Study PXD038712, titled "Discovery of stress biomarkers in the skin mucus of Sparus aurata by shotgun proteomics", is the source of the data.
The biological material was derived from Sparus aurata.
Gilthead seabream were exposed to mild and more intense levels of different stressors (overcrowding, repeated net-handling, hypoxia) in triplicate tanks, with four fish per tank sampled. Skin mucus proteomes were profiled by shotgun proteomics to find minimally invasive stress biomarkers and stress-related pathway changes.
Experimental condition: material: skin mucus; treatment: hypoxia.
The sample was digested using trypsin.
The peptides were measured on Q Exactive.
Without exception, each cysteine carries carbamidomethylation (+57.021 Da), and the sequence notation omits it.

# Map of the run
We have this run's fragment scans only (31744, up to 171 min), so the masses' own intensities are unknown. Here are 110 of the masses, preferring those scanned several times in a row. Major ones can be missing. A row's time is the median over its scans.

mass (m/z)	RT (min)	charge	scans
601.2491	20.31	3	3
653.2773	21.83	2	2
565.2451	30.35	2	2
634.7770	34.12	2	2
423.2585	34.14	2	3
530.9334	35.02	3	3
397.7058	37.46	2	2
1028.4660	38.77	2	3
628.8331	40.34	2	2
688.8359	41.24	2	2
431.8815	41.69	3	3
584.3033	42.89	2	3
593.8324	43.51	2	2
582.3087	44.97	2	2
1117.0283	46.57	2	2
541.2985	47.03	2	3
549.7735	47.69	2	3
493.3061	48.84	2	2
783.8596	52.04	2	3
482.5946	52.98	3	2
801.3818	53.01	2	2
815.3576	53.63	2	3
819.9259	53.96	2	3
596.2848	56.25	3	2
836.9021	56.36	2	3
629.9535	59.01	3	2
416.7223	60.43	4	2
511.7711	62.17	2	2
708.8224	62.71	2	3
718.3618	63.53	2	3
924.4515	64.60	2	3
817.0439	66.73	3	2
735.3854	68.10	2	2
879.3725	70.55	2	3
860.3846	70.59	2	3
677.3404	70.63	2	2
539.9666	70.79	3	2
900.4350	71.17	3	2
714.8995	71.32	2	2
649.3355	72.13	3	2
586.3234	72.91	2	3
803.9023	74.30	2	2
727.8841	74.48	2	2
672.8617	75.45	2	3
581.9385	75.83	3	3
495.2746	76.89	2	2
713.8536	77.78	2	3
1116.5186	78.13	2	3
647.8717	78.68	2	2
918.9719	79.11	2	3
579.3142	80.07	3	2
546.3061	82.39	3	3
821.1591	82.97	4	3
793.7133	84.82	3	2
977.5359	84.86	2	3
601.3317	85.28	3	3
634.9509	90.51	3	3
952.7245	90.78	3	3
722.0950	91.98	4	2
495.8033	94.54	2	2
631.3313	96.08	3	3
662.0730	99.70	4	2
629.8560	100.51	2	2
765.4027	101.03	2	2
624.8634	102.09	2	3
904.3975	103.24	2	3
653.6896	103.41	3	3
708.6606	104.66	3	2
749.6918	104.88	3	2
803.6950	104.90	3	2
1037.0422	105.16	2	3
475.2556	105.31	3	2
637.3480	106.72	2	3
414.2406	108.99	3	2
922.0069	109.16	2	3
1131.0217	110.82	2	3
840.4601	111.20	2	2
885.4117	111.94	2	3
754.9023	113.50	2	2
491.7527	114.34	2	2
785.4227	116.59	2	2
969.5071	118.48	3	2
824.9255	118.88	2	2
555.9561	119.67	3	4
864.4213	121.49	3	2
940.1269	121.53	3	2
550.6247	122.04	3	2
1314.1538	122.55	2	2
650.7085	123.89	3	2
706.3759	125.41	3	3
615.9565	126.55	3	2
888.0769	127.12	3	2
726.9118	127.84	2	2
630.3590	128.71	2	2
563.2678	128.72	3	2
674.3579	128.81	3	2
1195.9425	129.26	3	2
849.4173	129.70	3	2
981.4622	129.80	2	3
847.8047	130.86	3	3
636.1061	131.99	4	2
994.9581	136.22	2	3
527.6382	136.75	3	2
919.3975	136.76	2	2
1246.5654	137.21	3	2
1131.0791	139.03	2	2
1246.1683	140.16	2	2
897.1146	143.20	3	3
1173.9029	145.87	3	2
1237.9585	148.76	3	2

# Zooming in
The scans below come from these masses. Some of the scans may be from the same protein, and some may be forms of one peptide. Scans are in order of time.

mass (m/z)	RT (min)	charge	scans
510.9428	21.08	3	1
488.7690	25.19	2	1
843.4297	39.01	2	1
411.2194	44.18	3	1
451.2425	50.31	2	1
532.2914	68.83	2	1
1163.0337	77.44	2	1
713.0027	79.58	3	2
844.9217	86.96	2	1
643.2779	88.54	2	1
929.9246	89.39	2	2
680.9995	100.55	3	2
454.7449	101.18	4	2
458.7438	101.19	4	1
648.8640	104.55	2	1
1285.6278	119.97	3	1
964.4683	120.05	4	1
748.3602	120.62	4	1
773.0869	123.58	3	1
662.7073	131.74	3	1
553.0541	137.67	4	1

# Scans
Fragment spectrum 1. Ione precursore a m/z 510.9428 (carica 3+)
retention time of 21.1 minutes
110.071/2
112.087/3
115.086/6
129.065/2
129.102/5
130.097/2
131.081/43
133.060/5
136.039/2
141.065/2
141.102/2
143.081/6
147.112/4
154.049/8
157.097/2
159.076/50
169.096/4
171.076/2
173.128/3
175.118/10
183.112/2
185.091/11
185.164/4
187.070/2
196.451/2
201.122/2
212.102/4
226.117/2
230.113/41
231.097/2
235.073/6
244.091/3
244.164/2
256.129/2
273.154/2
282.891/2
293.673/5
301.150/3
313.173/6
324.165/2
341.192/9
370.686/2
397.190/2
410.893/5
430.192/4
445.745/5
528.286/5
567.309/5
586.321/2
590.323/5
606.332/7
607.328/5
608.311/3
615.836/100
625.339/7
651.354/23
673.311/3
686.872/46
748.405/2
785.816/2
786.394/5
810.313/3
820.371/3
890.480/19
Best match: SAAAPSRPPAPPQQR 0.99
From: SH3 domain-containing YSC84-like protein 1 (sh3yl1, A0A671UAL2)
Annotated peaks: 615.84 y11++, 159.08 b2, 686.87 y13++, 131.08 a2, 230.11 b3, 651.35 y12++, 890.48 y8, 185.09 int. PS, 175.12 y1, 341.19 int. PSR, 625.34 y5, 606.33 int. PSRPPA, 143.08 int. AA, 313.17 y5++, 115.09 int. AA-CO, 567.31 y10++, 528.29 y4, 445.75 y8++, 607.33 y11-NH3++, 169.10 int. AP, 212.10 b3-H2O, 301.15 b4, 112.09 imm(R-NH3), 608.31 y5-NH3, 256.13 int. APS, 141.07 b2-H2O, 157.10 int. PS-CO, 226.12 int. PQ, 273.15 a4, 141.10 int. AP-CO

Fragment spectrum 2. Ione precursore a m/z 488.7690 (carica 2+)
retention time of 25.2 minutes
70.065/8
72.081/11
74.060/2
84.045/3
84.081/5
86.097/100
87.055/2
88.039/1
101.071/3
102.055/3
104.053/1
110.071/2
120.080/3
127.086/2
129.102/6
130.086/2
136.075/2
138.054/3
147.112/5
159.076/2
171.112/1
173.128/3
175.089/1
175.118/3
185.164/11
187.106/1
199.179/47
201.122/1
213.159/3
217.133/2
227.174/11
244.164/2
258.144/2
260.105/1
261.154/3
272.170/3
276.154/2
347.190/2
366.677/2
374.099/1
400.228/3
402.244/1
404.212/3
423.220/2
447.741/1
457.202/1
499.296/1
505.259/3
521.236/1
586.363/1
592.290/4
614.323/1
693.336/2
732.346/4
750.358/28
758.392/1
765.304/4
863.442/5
Best match: LLGTSTGAEK 0.99
From: UTP--glucose-1-phosphate uridylyltransferase (UGP2, A0A671TX71)
Annotated peaks: 86.10 imm(L/I), 199.18 a2, 750.36 y8, 227.17 b2, 129.10 y1-H2O, 84.08 imm(K-NH3), 863.44 y9, 147.11 y1, 592.29 y6, 732.35 y8-H2O, 404.21 y4, 84.05 imm(E-H2O), 102.06 imm(E), 505.26 y5, 693.34 y7, 276.15 y2, 74.06 imm(T), 130.09 y1-NH3, 258.14 y2-H2O, 347.19 y3, 366.68 y8-H2O++, 423.22 y9-H2O++, 159.08 int. GT, 171.11 int. LG

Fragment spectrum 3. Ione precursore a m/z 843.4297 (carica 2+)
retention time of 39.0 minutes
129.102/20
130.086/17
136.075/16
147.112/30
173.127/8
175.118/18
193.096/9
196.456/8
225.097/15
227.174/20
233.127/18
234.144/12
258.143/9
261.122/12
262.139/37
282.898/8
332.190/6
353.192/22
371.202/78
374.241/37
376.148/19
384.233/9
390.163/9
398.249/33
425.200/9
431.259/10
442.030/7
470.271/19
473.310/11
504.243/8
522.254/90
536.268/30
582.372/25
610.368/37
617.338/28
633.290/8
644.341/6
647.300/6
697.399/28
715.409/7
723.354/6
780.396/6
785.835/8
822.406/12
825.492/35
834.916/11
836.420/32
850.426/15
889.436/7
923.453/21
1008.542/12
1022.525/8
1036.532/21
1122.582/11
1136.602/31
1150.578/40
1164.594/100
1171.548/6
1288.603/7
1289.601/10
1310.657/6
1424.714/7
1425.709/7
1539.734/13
Best match: IQRPPEDSIQPYDK 0.99
From: UTP--glucose-1-phosphate uridylyltransferase (UGP2, A0A671TX71)
Annotated peaks: 1164.59 b10, 522.25 y4, 262.14 y2, 398.25 b3, 836.42 b7, 1136.60 a10, 147.11 y1, 923.45 b8, 1036.53 b9, 129.10 y1-H2O, 376.15 int. PYD, 130.09 y1-NH3, 136.08 imm(Y), 850.43 y7, 1539.73 b13, 1008.54 a9, 834.92 p-NH3++, 1289.60 y11 isotope, 425.20 y3, 504.24 y4-H2O, 633.29 y5-NH3, 1425.71 b12 isotope, 1424.71 b12, 1288.60 y11

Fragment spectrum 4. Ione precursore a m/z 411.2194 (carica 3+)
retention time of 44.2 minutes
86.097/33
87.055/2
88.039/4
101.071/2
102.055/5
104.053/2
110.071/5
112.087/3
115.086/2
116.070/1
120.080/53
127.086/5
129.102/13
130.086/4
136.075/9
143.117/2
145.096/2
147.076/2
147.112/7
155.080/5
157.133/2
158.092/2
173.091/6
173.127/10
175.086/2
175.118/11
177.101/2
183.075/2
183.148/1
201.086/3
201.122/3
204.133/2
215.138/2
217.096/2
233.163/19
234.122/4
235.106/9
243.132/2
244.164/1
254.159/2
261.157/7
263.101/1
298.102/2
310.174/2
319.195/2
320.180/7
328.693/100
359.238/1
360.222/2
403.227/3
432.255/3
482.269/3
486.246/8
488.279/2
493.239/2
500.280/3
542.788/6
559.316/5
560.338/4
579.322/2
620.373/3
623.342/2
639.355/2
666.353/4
Best match: FLEADPRVER 0.99
From: Cystathionine gamma-lyase (CTH, A0A671Z3I2)
Annotated peaks: 328.69 y5++, 120.08 imm(F), 86.10 imm(L/I), 233.16 a2, 175.12 y1, 486.25 y8++, 261.16 b2, 320.18 y5-NH3++, 173.09 int. EA-CO, 542.79 y9++, 102.06 imm(E), 88.04 imm(D), 201.09 int. EA, 482.27 int. PRVE, 403.23 y3, 112.09 imm(R-NH3), 243.13 int. LE, 215.14 int. LE-CO, 183.08 int. EA-H2O, 254.16 int. PR, 158.09 y1-NH3, 639.36 y5-NH3

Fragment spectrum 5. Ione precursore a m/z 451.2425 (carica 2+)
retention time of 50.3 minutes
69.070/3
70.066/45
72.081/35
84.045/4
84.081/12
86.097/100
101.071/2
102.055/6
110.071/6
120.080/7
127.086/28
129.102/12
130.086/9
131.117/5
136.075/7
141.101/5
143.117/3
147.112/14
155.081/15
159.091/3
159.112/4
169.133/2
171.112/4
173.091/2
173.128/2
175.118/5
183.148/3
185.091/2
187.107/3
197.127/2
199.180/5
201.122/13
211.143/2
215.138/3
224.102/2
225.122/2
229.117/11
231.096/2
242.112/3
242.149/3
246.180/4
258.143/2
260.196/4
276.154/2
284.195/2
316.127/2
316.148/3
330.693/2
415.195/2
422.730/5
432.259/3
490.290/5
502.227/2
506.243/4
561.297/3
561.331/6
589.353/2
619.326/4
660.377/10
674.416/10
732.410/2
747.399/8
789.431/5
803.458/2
Best match: GPSVEWVK 0.99
From: UTP--glucose-1-phosphate uridylyltransferase (UGP2, A0A671TX71)
Annotated peaks: 70.07 imm(P), 72.08 imm(V), 127.09 a2, 155.08 b2, 147.11 y1, 129.10 y1-H2O, 84.08 imm(K-NH3), 130.09 y1-NH3, 747.40 y6, 102.06 imm(E), 422.73 y7++, 84.05 imm(E-H2O), 246.18 y2, 561.30 y4, 159.09 imm(W), 432.26 y3, 242.11 b3, 316.15 int. SVE, 502.23 int. SVEW, 224.10 b3-H2O, 415.20 int. VEW

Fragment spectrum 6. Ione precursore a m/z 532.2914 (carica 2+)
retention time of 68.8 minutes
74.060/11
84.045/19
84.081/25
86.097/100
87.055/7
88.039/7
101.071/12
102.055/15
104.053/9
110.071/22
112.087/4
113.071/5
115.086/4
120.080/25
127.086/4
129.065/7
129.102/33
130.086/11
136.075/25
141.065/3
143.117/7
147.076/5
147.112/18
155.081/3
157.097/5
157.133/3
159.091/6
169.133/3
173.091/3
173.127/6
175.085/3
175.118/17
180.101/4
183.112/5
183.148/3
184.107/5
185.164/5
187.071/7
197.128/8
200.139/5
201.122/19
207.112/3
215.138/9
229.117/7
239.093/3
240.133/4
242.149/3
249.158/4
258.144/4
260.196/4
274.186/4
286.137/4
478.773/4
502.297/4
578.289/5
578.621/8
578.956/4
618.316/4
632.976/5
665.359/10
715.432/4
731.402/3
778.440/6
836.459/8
Best match: EGVIYVEVR 0.99
From: Adenosine deaminase (ADA, A0A671UZQ4)
Annotated peaks: 86.10 imm(L/I), 136.08 imm(Y), 84.05 imm(E-H2O), 175.12 y1, 102.06 a1, 665.36 y5, 187.07 b2, 778.44 y6, 258.14 a3, 502.30 y4, 112.09 imm(R-NH3), 274.19 y2, 286.14 b3

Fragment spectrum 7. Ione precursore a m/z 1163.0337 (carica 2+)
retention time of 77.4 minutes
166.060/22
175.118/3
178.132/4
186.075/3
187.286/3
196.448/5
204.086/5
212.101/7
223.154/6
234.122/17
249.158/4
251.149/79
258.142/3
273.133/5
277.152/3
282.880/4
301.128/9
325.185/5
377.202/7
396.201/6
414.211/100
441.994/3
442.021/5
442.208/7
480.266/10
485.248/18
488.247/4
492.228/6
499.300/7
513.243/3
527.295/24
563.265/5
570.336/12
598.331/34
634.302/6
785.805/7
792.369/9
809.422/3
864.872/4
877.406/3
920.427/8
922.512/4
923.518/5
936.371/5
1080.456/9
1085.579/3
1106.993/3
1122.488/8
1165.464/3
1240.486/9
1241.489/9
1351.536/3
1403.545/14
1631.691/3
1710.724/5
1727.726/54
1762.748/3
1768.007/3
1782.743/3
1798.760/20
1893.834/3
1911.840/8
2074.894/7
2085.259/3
Best match: IHYIAPNIYCCGAGTAADTEK 0.99
From: Proteasome subunit beta (LOC115579010, A0A671XE49)
Annotated peaks: 414.21 b3, 251.15 b2, 1727.73 y16, 598.33 b5, 527.30 b4, 1798.76 y17, 485.25 int. HYIA, 1403.55 y13, 570.34 a5, 301.13 int. HY, 792.37 y8, 1241.49 y12 isotope, 1080.46 y11, 1240.49 y12, 920.43 y10, 1911.84 y18, 212.10 int. PN, 377.20 y3, 2074.89 y19, 499.30 a4, 396.20 b3-H2O, 223.15 a2, 634.30 y6, 492.23 y4, 563.27 y5, 273.13 int. HY-CO, 923.52 b8 isotope, 325.19 int. PNI, 922.51 b8, 488.25 int. PNIY, 249.16 int. YI-CO, 809.42 b7, 1893.83 y18-H2O, 277.15 int. YI, 258.14 y2-H2O, 1085.58 b9

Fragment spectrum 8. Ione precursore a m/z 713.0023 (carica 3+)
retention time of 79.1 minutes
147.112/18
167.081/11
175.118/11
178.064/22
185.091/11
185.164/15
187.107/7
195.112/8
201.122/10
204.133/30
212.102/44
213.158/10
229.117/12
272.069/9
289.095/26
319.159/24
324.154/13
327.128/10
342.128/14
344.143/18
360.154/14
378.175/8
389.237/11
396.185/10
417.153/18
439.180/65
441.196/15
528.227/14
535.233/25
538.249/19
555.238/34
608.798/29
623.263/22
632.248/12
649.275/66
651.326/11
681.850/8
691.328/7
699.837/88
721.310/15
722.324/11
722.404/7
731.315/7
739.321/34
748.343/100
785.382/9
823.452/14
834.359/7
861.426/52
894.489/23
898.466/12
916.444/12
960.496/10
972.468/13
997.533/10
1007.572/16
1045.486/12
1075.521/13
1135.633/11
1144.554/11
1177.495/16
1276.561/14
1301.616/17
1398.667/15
Best match: IDDPNPSPPEDVIVNSEDGK 0.99
From: Nascent polypeptide associated complex subunit alpha (ptges3b, A0A671VWV0)
Annotated peaks: 748.34 y7, 699.84 y13++, 649.28 y6, 439.18 int. PPED, 861.43 y8, 212.10 int. PN, 555.24 b5, 739.32 b7, 204.13 y2, 535.23 y5, 319.16 y3, 623.26 int. PSPPED, 538.25 int. PPEDV, 147.11 y1, 344.14 b3, 1301.62 y12, 1177.50 b11, 721.31 b7-H2O, 185.16 int. VI-CO, 441.20 b4, 1398.67 y13, 1276.56 b12, 342.13 int. PED, 324.15 int. PPE, 1075.52 y10, 632.25 y6-NH3, 229.12 b2, 167.08 int. PS-H2O, 185.09 int. PS, 960.50 y9, 213.16 int. VI, 396.19 int. PNPS, 201.12 a2, 327.13 int. DPN, 195.11 int. PP, 187.11 y2-NH3, 731.32 y7-NH3, 691.33 y13-NH3++

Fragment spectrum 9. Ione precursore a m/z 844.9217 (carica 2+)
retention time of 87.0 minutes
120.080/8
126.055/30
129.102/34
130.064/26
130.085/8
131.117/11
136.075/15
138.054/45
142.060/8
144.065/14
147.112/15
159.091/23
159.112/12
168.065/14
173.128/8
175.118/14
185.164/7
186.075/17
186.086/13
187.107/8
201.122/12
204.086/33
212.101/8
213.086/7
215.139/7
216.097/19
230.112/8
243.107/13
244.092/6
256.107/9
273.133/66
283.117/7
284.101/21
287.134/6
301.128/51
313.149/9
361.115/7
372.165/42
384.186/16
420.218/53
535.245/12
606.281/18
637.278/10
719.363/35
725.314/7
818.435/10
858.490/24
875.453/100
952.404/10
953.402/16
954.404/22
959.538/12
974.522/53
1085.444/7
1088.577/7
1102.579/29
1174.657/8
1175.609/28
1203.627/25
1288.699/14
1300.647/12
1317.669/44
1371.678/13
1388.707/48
Best match: NWANTQVGVLADGTSR 0.99
From: Alcohol dehydrogenase 5-like (LOC115569221, A0A671YBA6)
Annotated peaks: 875.45 y9, 273.13 a2, 420.22 y4, 974.52 y10, 301.13 b2, 1388.71 y14, 1317.67 y13, 372.17 b3, 719.36 y7, 1102.58 y11, 1203.63 y12, 159.09 imm(W), 284.10 b2-NH3, 216.10 int. NT, 606.28 y6, 175.12 y1, 186.09 int. AN, 1371.68 y14-NH3, 535.25 y5, 1300.65 y13-NH3, 818.44 y8, 212.10 int. TQ-H2O, 230.11 int. TQ, 283.12 b2-H2O, 287.13 int. ANT, 244.09 int. ADG

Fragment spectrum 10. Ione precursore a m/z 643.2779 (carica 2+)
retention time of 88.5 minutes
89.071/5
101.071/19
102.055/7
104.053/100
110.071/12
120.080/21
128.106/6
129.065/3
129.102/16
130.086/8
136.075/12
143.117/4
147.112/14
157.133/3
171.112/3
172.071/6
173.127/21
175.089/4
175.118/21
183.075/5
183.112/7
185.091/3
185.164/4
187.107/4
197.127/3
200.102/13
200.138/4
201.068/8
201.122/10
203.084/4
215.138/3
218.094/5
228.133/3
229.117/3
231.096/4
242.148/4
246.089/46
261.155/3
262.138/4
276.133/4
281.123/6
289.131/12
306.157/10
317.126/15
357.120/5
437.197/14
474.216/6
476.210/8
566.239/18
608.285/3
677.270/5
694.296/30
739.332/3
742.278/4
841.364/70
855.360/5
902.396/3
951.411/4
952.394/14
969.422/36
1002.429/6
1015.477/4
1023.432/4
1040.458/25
Best match: GGMAQFQEMMR 0.99
From: UTP--glucose-1-phosphate uridylyltransferase (UGP2, A0A671TX71)
Annotated peaks: 104.05 imm(M), 841.36 y6, 246.09 b3, 969.42 y7, 694.30 y5, 1040.46 y8, 175.12 y1, 120.08 imm(F), 101.07 imm(Q), 566.24 y4, 317.13 b4, 952.39 y7-NH3, 437.20 y3, 200.10 int. AQ, 289.13 y2-NH3, 306.16 y2, 476.21 y7-H2O++, 102.06 imm(E), 677.27 y5-NH3, 218.09 a3, 276.13 int. QF, 175.09 int. MA-CO, 203.08 int. MA, 951.41 y7-H2O, 1023.43 y8-NH3
Further peaks fit a co-eluting peptide: VTEGLSDVILYHQPDDK, 3+, precursor 643.66. Ions: 147.11 y1, 201.12 b2, 262.14 y2, 474.22 y4, 739.33 y6, 902.40 y7, 1015.48 y8

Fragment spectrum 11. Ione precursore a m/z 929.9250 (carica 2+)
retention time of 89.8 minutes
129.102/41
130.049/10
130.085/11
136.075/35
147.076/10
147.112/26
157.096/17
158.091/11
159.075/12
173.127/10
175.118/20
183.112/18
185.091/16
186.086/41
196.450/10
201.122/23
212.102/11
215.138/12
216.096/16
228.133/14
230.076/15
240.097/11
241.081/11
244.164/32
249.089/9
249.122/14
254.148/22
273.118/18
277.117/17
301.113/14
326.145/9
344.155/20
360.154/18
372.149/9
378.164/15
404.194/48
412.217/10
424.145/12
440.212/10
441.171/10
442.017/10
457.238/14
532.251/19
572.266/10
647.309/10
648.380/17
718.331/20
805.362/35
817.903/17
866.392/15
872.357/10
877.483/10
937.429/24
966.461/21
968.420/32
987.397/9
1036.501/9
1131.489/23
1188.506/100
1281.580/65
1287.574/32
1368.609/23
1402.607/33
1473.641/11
Best match: unknown

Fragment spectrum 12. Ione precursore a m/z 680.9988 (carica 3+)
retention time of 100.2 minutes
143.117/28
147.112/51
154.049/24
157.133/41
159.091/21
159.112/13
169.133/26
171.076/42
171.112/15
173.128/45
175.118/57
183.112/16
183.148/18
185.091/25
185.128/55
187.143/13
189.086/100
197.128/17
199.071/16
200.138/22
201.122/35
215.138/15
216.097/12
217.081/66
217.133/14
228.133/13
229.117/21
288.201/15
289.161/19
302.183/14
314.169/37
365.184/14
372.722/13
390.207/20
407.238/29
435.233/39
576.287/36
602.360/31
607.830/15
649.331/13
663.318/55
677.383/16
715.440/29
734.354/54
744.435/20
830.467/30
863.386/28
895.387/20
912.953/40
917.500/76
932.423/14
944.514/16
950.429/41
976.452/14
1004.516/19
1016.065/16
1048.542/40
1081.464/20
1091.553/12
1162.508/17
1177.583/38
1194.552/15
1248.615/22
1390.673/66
Best match: SEPSLHPVLMSEASWNTR 0.99
From: Actin-like protein 6A (ACTL6A, A0A671Z003)
Annotated peaks: 189.09 a2, 217.08 b2, 1390.67 y12, 175.12 y1, 663.32 y5, 734.35 y6, 950.43 y8, 912.95 y16++, 435.23 int. PSLH, 576.29 y4, 159.09 imm(W), 1081.46 y9, 390.21 y3, 199.07 b2-H2O, 1194.55 y10, 932.42 y8-H2O, 1091.55 b10

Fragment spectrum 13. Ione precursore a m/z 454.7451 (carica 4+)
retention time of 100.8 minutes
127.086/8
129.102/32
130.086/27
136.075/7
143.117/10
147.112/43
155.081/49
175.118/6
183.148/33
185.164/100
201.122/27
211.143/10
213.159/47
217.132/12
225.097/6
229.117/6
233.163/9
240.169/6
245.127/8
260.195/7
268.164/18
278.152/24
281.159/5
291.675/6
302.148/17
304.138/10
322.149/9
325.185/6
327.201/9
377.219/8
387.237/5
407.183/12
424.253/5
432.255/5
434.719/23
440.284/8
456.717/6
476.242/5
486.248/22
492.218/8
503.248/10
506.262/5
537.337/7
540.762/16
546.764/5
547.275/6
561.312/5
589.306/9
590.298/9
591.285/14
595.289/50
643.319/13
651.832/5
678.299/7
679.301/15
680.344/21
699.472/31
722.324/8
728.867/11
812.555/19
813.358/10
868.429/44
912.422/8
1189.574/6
Best match: VIFPGLPSHPQHEVMK 0.99
From: Cystathionine gamma-lyase (CTH, A0A671Z3I2)
Annotated peaks: 185.16 a2, 595.29 y10++, 155.08 int. PG, 213.16 b2, 868.43 y7, 147.11 y1, 183.15 int. LP-CO, 129.10 y1-H2O, 130.09 y1-NH3, 201.12 int. EV-CO, 278.15 y2, 434.72 y7++, 486.25 y13+++, 680.34 y12++, 268.16 int. PGL, 302.15 int. FPG, 591.29 int. PQHEV, 643.32 y5, 217.13 int. FP-CO, 728.87 y13++, 503.25 y8++, 211.14 int. LP, 304.14 int. PSH-H2O, 322.15 int. PSH, 589.31 int. PGLPSH, 722.32 int. PQHEVM, 245.13 int. FP, 377.22 y3, 492.22 int. PQHE, 127.09 int. PG-CO, 225.10 int. SH, 229.12 int. EV, 1189.57 y10, 506.26 y4, 546.76 y9++, 651.83 y11++

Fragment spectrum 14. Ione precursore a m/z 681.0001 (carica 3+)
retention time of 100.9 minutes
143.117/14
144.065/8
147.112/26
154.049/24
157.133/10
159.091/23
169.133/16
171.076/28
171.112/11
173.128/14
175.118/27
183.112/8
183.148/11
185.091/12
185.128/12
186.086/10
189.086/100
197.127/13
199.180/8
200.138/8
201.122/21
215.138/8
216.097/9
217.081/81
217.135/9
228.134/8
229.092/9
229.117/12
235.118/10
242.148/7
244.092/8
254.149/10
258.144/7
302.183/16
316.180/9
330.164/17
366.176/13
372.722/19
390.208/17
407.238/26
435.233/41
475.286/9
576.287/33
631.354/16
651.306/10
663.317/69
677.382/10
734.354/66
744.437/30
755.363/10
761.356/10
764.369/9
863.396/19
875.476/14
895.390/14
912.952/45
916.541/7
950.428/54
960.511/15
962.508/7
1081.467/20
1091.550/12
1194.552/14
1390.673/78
The same precursor as scan 12. Recurring here: that scan's y4, y5, y6, y8, y9, y10, y12 and y16++.
Best match: SEPSLHPVLMSEASWNTR 0.99
From: Actin-like protein 6A (ACTL6A, A0A671Z003)
Annotated peaks: 189.09 a2, 217.08 b2, 1390.67 y12, 663.32 y5, 734.35 y6, 950.43 y8, 912.95 y16++, 435.23 int. PSLH, 576.29 y4, 175.12 y1, 159.09 imm(W), 201.12 int. SL, 1081.47 y9, 863.40 y7, 390.21 y3, 631.35 int. PSLHPV, 169.13 int. PV-CO, 960.51 b9, 173.13 int. SL-CO, 1194.55 y10, 197.13 int. PV, 1091.55 b10, 185.09 int. PS, 755.36 y13-H2O++, 235.12 int. HP, 651.31 b6, 764.37 y13++, 216.10 int. NT, 183.11 int. SL-H2O

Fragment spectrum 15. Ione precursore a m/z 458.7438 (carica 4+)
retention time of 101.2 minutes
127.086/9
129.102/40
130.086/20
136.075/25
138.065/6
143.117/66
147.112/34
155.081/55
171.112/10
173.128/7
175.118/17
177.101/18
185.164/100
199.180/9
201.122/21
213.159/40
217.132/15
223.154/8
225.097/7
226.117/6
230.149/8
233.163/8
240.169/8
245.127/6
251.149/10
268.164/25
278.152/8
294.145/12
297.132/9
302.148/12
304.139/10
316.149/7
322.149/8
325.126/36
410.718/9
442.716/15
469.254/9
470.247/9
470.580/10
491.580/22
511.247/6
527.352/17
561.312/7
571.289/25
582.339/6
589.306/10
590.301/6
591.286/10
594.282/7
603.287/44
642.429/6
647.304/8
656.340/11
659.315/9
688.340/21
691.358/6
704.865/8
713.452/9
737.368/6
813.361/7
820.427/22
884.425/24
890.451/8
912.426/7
Compared with scan 13, this peptide measures about 15.99 Da heavier. The peaks in common include scan 13's b2 and y1. Shifted by that mass, divided by the ion's charge: scan 13's y2 to 294.15, y5 to 659.32, y7 to 884.43, y7++ to 442.72, y8++ to 511.25.
Best match: VIFPGLPSHPQHEVM[Oxidation]K 0.99
From: Cystathionine gamma-lyase (CTH, A0A671Z3I2)
Annotated peaks: 185.16 a2, 603.29 y10++, 213.16 b2, 129.10 y1-H2O, 147.11 y1, 268.16 int. PGL, 571.29 y10-CH4SO++, 884.43 y7, 491.58 y13+++, 820.43 y7-CH4SO, 688.34 y12++, 130.09 y1-NH3, 442.72 y7++, 294.15 y2, 302.15 int. FPG, 656.34 y12-CH4SO++, 589.31 int. PGLPSH, 591.29 int. PQHEV, 304.14 int. PSH-H2O, 410.72 y7-CH4SO++, 659.32 y5, 230.15 y2-CH4SO, 322.15 int. PSH, 594.28 y10-H2O++, 511.25 y8++

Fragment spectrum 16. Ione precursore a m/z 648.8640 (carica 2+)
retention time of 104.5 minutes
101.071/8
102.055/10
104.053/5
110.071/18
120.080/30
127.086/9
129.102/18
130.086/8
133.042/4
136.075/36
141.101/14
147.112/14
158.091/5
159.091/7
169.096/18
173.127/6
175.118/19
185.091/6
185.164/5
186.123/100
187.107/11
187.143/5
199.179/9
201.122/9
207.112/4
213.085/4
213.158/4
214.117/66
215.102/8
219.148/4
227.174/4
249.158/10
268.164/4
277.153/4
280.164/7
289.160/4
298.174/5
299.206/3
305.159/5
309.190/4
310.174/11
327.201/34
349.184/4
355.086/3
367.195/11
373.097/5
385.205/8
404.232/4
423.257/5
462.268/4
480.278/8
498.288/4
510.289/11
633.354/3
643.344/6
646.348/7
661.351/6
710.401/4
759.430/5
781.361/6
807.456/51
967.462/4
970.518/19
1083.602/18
Best match: NVLYPSISIYK 0.99
From: SH3 domain-containing YSC84-like protein 1 (sh3yl1, A0A671UAL2)
Annotated peaks: 186.12 a2, 214.12 b2, 807.46 y7, 136.08 imm(Y), 327.20 b3, 970.52 y8, 1083.60 y9, 129.10 y1-H2O, 147.11 y1, 310.17 y2, 510.29 y4, 249.16 int. LY-CO, 201.12 int. SI, 385.21 int. PSIS, 130.09 y1-NH3, 280.16 int. PSI-H2O, 173.13 int. SI-CO, 185.09 int. PS, 661.35 int. PSISIY, 298.17 int. PSI, 185.16 int. VL-CO, 423.26 y3, 404.23 y7++, 213.16 int. VL, 277.15 int. LY, 710.40 y6, 498.29 int. PSISI, 309.19 b3-H2O, 299.21 a3

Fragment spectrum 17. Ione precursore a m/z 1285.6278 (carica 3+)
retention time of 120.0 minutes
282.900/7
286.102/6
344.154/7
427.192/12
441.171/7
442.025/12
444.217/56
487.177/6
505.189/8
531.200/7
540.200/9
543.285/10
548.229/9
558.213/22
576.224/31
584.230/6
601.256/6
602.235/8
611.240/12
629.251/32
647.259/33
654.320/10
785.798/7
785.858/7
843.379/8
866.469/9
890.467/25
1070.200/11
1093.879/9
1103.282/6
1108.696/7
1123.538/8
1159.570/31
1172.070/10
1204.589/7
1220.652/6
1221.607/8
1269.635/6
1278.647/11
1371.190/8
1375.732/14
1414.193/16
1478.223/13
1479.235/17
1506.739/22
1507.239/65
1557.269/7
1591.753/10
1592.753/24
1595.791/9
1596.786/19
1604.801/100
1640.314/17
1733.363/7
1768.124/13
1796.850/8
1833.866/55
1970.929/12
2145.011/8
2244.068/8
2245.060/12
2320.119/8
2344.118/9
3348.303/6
Best match: SDTSGGAAPVGGASGQLVVTATHPYTGQQPGDLSFVPGDR 0.90
From: SH3 domain-containing YSC84-like protein 1 (sh3yl1, A0A671UAL2)
Annotated peaks: 1604.80 y32++, 1507.24 y30++ isotope, 444.22 y4, 1833.87 y17, 647.26 b8, 629.25 b8-H2O, 1159.57 y11, 576.22 b7, 890.47 y8, 558.21 b7-H2O, 1506.74 y30++, 1640.31 y33++, 1414.19 y27++, 1478.22 y29++, 427.19 y4-NH3, 1970.93 y18, 2245.06 y21 isotope, 543.29 y5, 1172.07 y22++, 548.23 a7, 1595.79 y32-H2O++, 505.19 b6, 1221.61 y23++, 843.38 b10, 2244.07 y21, 344.15 int. ASGQ, 487.18 b6-H2O, 286.10 b3-H2O

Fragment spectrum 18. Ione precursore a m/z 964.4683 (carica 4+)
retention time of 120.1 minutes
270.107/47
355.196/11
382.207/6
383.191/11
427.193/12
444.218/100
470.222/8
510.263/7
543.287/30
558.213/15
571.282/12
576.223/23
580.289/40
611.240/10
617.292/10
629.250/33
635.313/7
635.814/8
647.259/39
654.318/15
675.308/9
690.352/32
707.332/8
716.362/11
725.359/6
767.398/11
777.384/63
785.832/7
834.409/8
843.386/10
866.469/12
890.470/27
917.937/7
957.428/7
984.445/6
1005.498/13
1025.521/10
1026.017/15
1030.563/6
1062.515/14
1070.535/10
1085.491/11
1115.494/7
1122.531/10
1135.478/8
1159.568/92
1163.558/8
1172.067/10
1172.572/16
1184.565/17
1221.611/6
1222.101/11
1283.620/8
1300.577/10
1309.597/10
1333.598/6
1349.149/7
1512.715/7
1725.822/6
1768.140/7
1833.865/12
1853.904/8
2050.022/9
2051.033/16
The same neutral mass as scan 17, at another charge and at about the same time. The peaks in common include that scan's b10, y4, y5, y8, y11, y17, y22++ and y23++.
Best match: SDTSGGAAPVGGASGQLVVTATHPYTGQQPGDLSFVPGDR 0.90
From: SH3 domain-containing YSC84-like protein 1 (sh3yl1, A0A671UAL2)
Annotated peaks: 444.22 y4, 1159.57 y11, 777.38 y7, 270.11 int. PGD, 580.29 y11++, 647.26 b8, 629.25 b8-H2O, 690.35 y6, 543.29 y5, 890.47 y8, 576.22 b7, 1172.57 y22++ isotope, 558.21 b7-H2O, 1062.52 y10, 1005.50 y9, 427.19 y4-NH3, 571.28 y11-H2O++, 1833.87 y17, 383.19 int. PGDL, 1300.58 b16, 843.39 b10, 617.29 int. PGDLSF, 1122.53 y21++, 1172.07 y22++, 675.31 int. PYTGQQ, 1163.56 y22-NH3++, 470.22 int. PGDLS, 635.81 y12-H2O++ isotope, 1512.72 b18, 957.43 b12, 635.31 y12-H2O++, 1115.49 b14, 1221.61 y23++, 382.21 int. PVGGA

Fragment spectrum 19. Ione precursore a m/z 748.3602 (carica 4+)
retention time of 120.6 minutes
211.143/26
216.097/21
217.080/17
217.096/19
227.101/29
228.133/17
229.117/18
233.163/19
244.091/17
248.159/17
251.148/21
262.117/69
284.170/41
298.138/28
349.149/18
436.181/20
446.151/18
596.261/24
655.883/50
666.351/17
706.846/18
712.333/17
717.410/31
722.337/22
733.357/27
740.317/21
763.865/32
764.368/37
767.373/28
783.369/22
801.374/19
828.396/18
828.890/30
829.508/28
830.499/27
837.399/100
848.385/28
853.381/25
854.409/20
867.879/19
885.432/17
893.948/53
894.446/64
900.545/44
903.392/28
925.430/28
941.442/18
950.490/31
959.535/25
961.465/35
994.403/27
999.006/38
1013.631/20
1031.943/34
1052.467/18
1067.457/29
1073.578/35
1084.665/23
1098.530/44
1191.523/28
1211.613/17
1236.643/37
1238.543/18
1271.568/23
Best match: ANYSLNTDDPLIFNSNLHLDYNTAHK 0.99
From: Adenosine deaminase (ADA, A0A671UZQ4)
Annotated peaks: 837.40 y14++, 894.45 y15++ isotope, 893.95 y15++, 1098.53 y9, 284.17 y2, 999.01 y17++, 764.37 y13++ isotope, 961.47 y8, 763.87 y13++, 950.49 y16++, 828.89 y14-NH3++, 848.39 y7, 733.36 y6, 994.40 b9, 436.18 b4, 349.15 b3, 706.85 y12++, 828.40 y14-H2O++, 446.15 int. NTDD, 1211.61 y10, 885.43 y15-NH3++, 666.35 y17+++

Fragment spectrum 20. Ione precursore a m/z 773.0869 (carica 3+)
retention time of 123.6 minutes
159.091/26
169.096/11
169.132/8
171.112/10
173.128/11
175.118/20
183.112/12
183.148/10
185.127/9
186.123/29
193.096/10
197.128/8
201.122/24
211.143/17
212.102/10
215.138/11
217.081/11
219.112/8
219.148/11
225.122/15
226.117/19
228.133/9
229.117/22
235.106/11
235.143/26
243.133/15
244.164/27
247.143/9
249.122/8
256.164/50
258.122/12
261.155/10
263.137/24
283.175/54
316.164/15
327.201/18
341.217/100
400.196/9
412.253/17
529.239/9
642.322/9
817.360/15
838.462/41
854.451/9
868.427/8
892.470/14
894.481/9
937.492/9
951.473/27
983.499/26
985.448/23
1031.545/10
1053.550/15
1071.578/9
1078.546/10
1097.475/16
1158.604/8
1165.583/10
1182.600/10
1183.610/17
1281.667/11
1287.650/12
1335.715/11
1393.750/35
Best match: AAIAWEPGKPLSIEDVEVAPPK 0.90
From: Alcohol dehydrogenase 5-like (LOC115569221, A0A671YBA6)
Annotated peaks: 341.22 y3, 283.18 int. PGK, 256.16 b3, 838.46 y16++, 1393.75 y13, 244.16 y2, 159.09 imm(W), 983.50 y9, 327.20 b4, 1183.61 y11, 412.25 y4, 1031.55 y19++, 171.11 y3++, 642.32 b6, 854.45 y8

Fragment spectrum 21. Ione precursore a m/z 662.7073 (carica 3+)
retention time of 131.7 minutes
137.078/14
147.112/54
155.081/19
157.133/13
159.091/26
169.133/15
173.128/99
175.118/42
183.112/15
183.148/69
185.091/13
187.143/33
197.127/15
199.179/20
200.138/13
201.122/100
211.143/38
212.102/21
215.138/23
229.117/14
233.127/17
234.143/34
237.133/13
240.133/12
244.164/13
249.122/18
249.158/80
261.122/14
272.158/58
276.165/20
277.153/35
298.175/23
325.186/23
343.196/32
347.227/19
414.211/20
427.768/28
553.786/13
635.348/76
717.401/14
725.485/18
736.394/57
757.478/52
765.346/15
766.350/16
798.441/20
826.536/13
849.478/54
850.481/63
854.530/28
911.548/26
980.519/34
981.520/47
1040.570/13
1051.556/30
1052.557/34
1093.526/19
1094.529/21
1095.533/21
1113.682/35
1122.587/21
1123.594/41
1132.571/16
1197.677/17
Best match: LYLYHVTGQGPPSLLLSK 0.99
From: Family with sequence similarity 91 member A1 (FAM91A1, A0A671V057)
Annotated peaks: 249.16 a2, 147.11 y1, 757.48 y7, 277.15 b2, 234.14 y2, 427.77 y8++, 854.53 y8, 911.55 y9, 298.18 int. PSL, 414.21 int. LYH, 347.23 y3, 1197.68 y12, 1132.57 b10, 717.40 y14++

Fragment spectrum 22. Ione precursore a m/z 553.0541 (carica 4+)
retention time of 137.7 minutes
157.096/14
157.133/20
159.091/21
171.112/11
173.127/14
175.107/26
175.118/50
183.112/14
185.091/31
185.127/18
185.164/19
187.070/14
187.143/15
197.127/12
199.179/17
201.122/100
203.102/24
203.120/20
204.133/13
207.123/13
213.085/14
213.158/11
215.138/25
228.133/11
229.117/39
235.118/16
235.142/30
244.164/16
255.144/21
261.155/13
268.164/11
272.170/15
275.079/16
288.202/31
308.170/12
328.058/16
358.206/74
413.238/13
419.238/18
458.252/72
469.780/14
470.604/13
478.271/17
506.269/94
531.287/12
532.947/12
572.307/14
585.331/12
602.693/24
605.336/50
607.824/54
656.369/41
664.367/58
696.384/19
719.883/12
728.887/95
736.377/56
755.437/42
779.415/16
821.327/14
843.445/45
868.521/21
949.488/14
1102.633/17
Best match: NCELLGLHAVPHLVANLPGGK 0.99
From: Catenin delta 1 (CTNND1, A0A671UYA2)
Annotated peaks: 358.21 y4, 755.44 y8, 656.37 y7, 602.69 y18+++, 868.52 y9, 1102.63 y11, 275.08 b2, 204.13 y2, 470.60 y14+++, 261.16 y3, 585.33 y6

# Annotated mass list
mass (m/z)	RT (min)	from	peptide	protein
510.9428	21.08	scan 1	SAAAPSRPPAPPQQR	sh3yl1
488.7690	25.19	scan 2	LLGTSTGAEK	UGP2
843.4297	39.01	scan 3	IQRPPEDSIQPYDK	UGP2
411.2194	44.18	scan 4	FLEADPRVER	CTH
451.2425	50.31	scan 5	GPSVEWVK	UGP2
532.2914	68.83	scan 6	EGVIYVEVR	ADA
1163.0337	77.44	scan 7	IHYIAPNIYCCGAGTAADTEK	Proteasome subunit beta (A0A671XE49)
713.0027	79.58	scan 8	IDDPNPSPPEDVIVNSEDGK	ptges3b
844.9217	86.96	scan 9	NWANTQVGVLADGTSR	Alcohol dehydrogenase 5-like (A0A671YBA6)
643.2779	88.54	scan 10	GGMAQFQEMMR	UGP2
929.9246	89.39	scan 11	unknown	-
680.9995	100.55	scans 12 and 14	SEPSLHPVLMSEASWNTR	ACTL6A
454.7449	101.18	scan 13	VIFPGLPSHPQHEVMK	CTH
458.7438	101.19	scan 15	VIFPGLPSHPQHEVM[Oxidation]K	CTH
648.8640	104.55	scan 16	NVLYPSISIYK	sh3yl1
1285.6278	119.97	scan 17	SDTSGGAAPVGGASGQLVVTATHPYTGQQPGDLSFVPGDR	sh3yl1
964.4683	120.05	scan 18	SDTSGGAAPVGGASGQLVVTATHPYTGQQPGDLSFVPGDR	sh3yl1
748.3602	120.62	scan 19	ANYSLNTDDPLIFNSNLHLDYNTAHK	ADA
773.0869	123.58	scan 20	AAIAWEPGKPLSIEDVEVAPPK	Alcohol dehydrogenase 5-like (A0A671YBA6)
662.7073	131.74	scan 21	LYLYHVTGQGPPSLLLSK	FAM91A1
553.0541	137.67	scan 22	NCELLGLHAVPHLVANLPGGK	CTNND1

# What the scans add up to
- Scans 1, 16, 17 and 18: 3 peptides of SH3 domain-containing YSC84-like protein 1 (sh3yl1, A0A671UAL2). These scans cover residues 227-241 and 261-311 of its 344 residues.
- Scans 2, 3, 5 and 10: 4 peptides of UTP--glucose-1-phosphate uridylyltransferase (UGP2, A0A671TX71). These scans cover residues 15-25, 39-48 and 70-91 of its 508 residues.
- Scans 4, 13 and 15: 2 peptides of Cystathionine gamma-lyase (CTH, A0A671Z3I2). These scans cover residues 286-311 of its 461 residues.
- Scans 6 and 19: 2 peptides of Adenosine deaminase (ADA, A0A671UZQ4). These scans cover residues 166-174 and 361-386 of its 432 residues.
- Scans 9 and 20: 2 peptides of Alcohol dehydrogenase 5-like (LOC115569221, A0A671YBA6). These scans cover residues 12-33 and 119-134 of its 384 residues.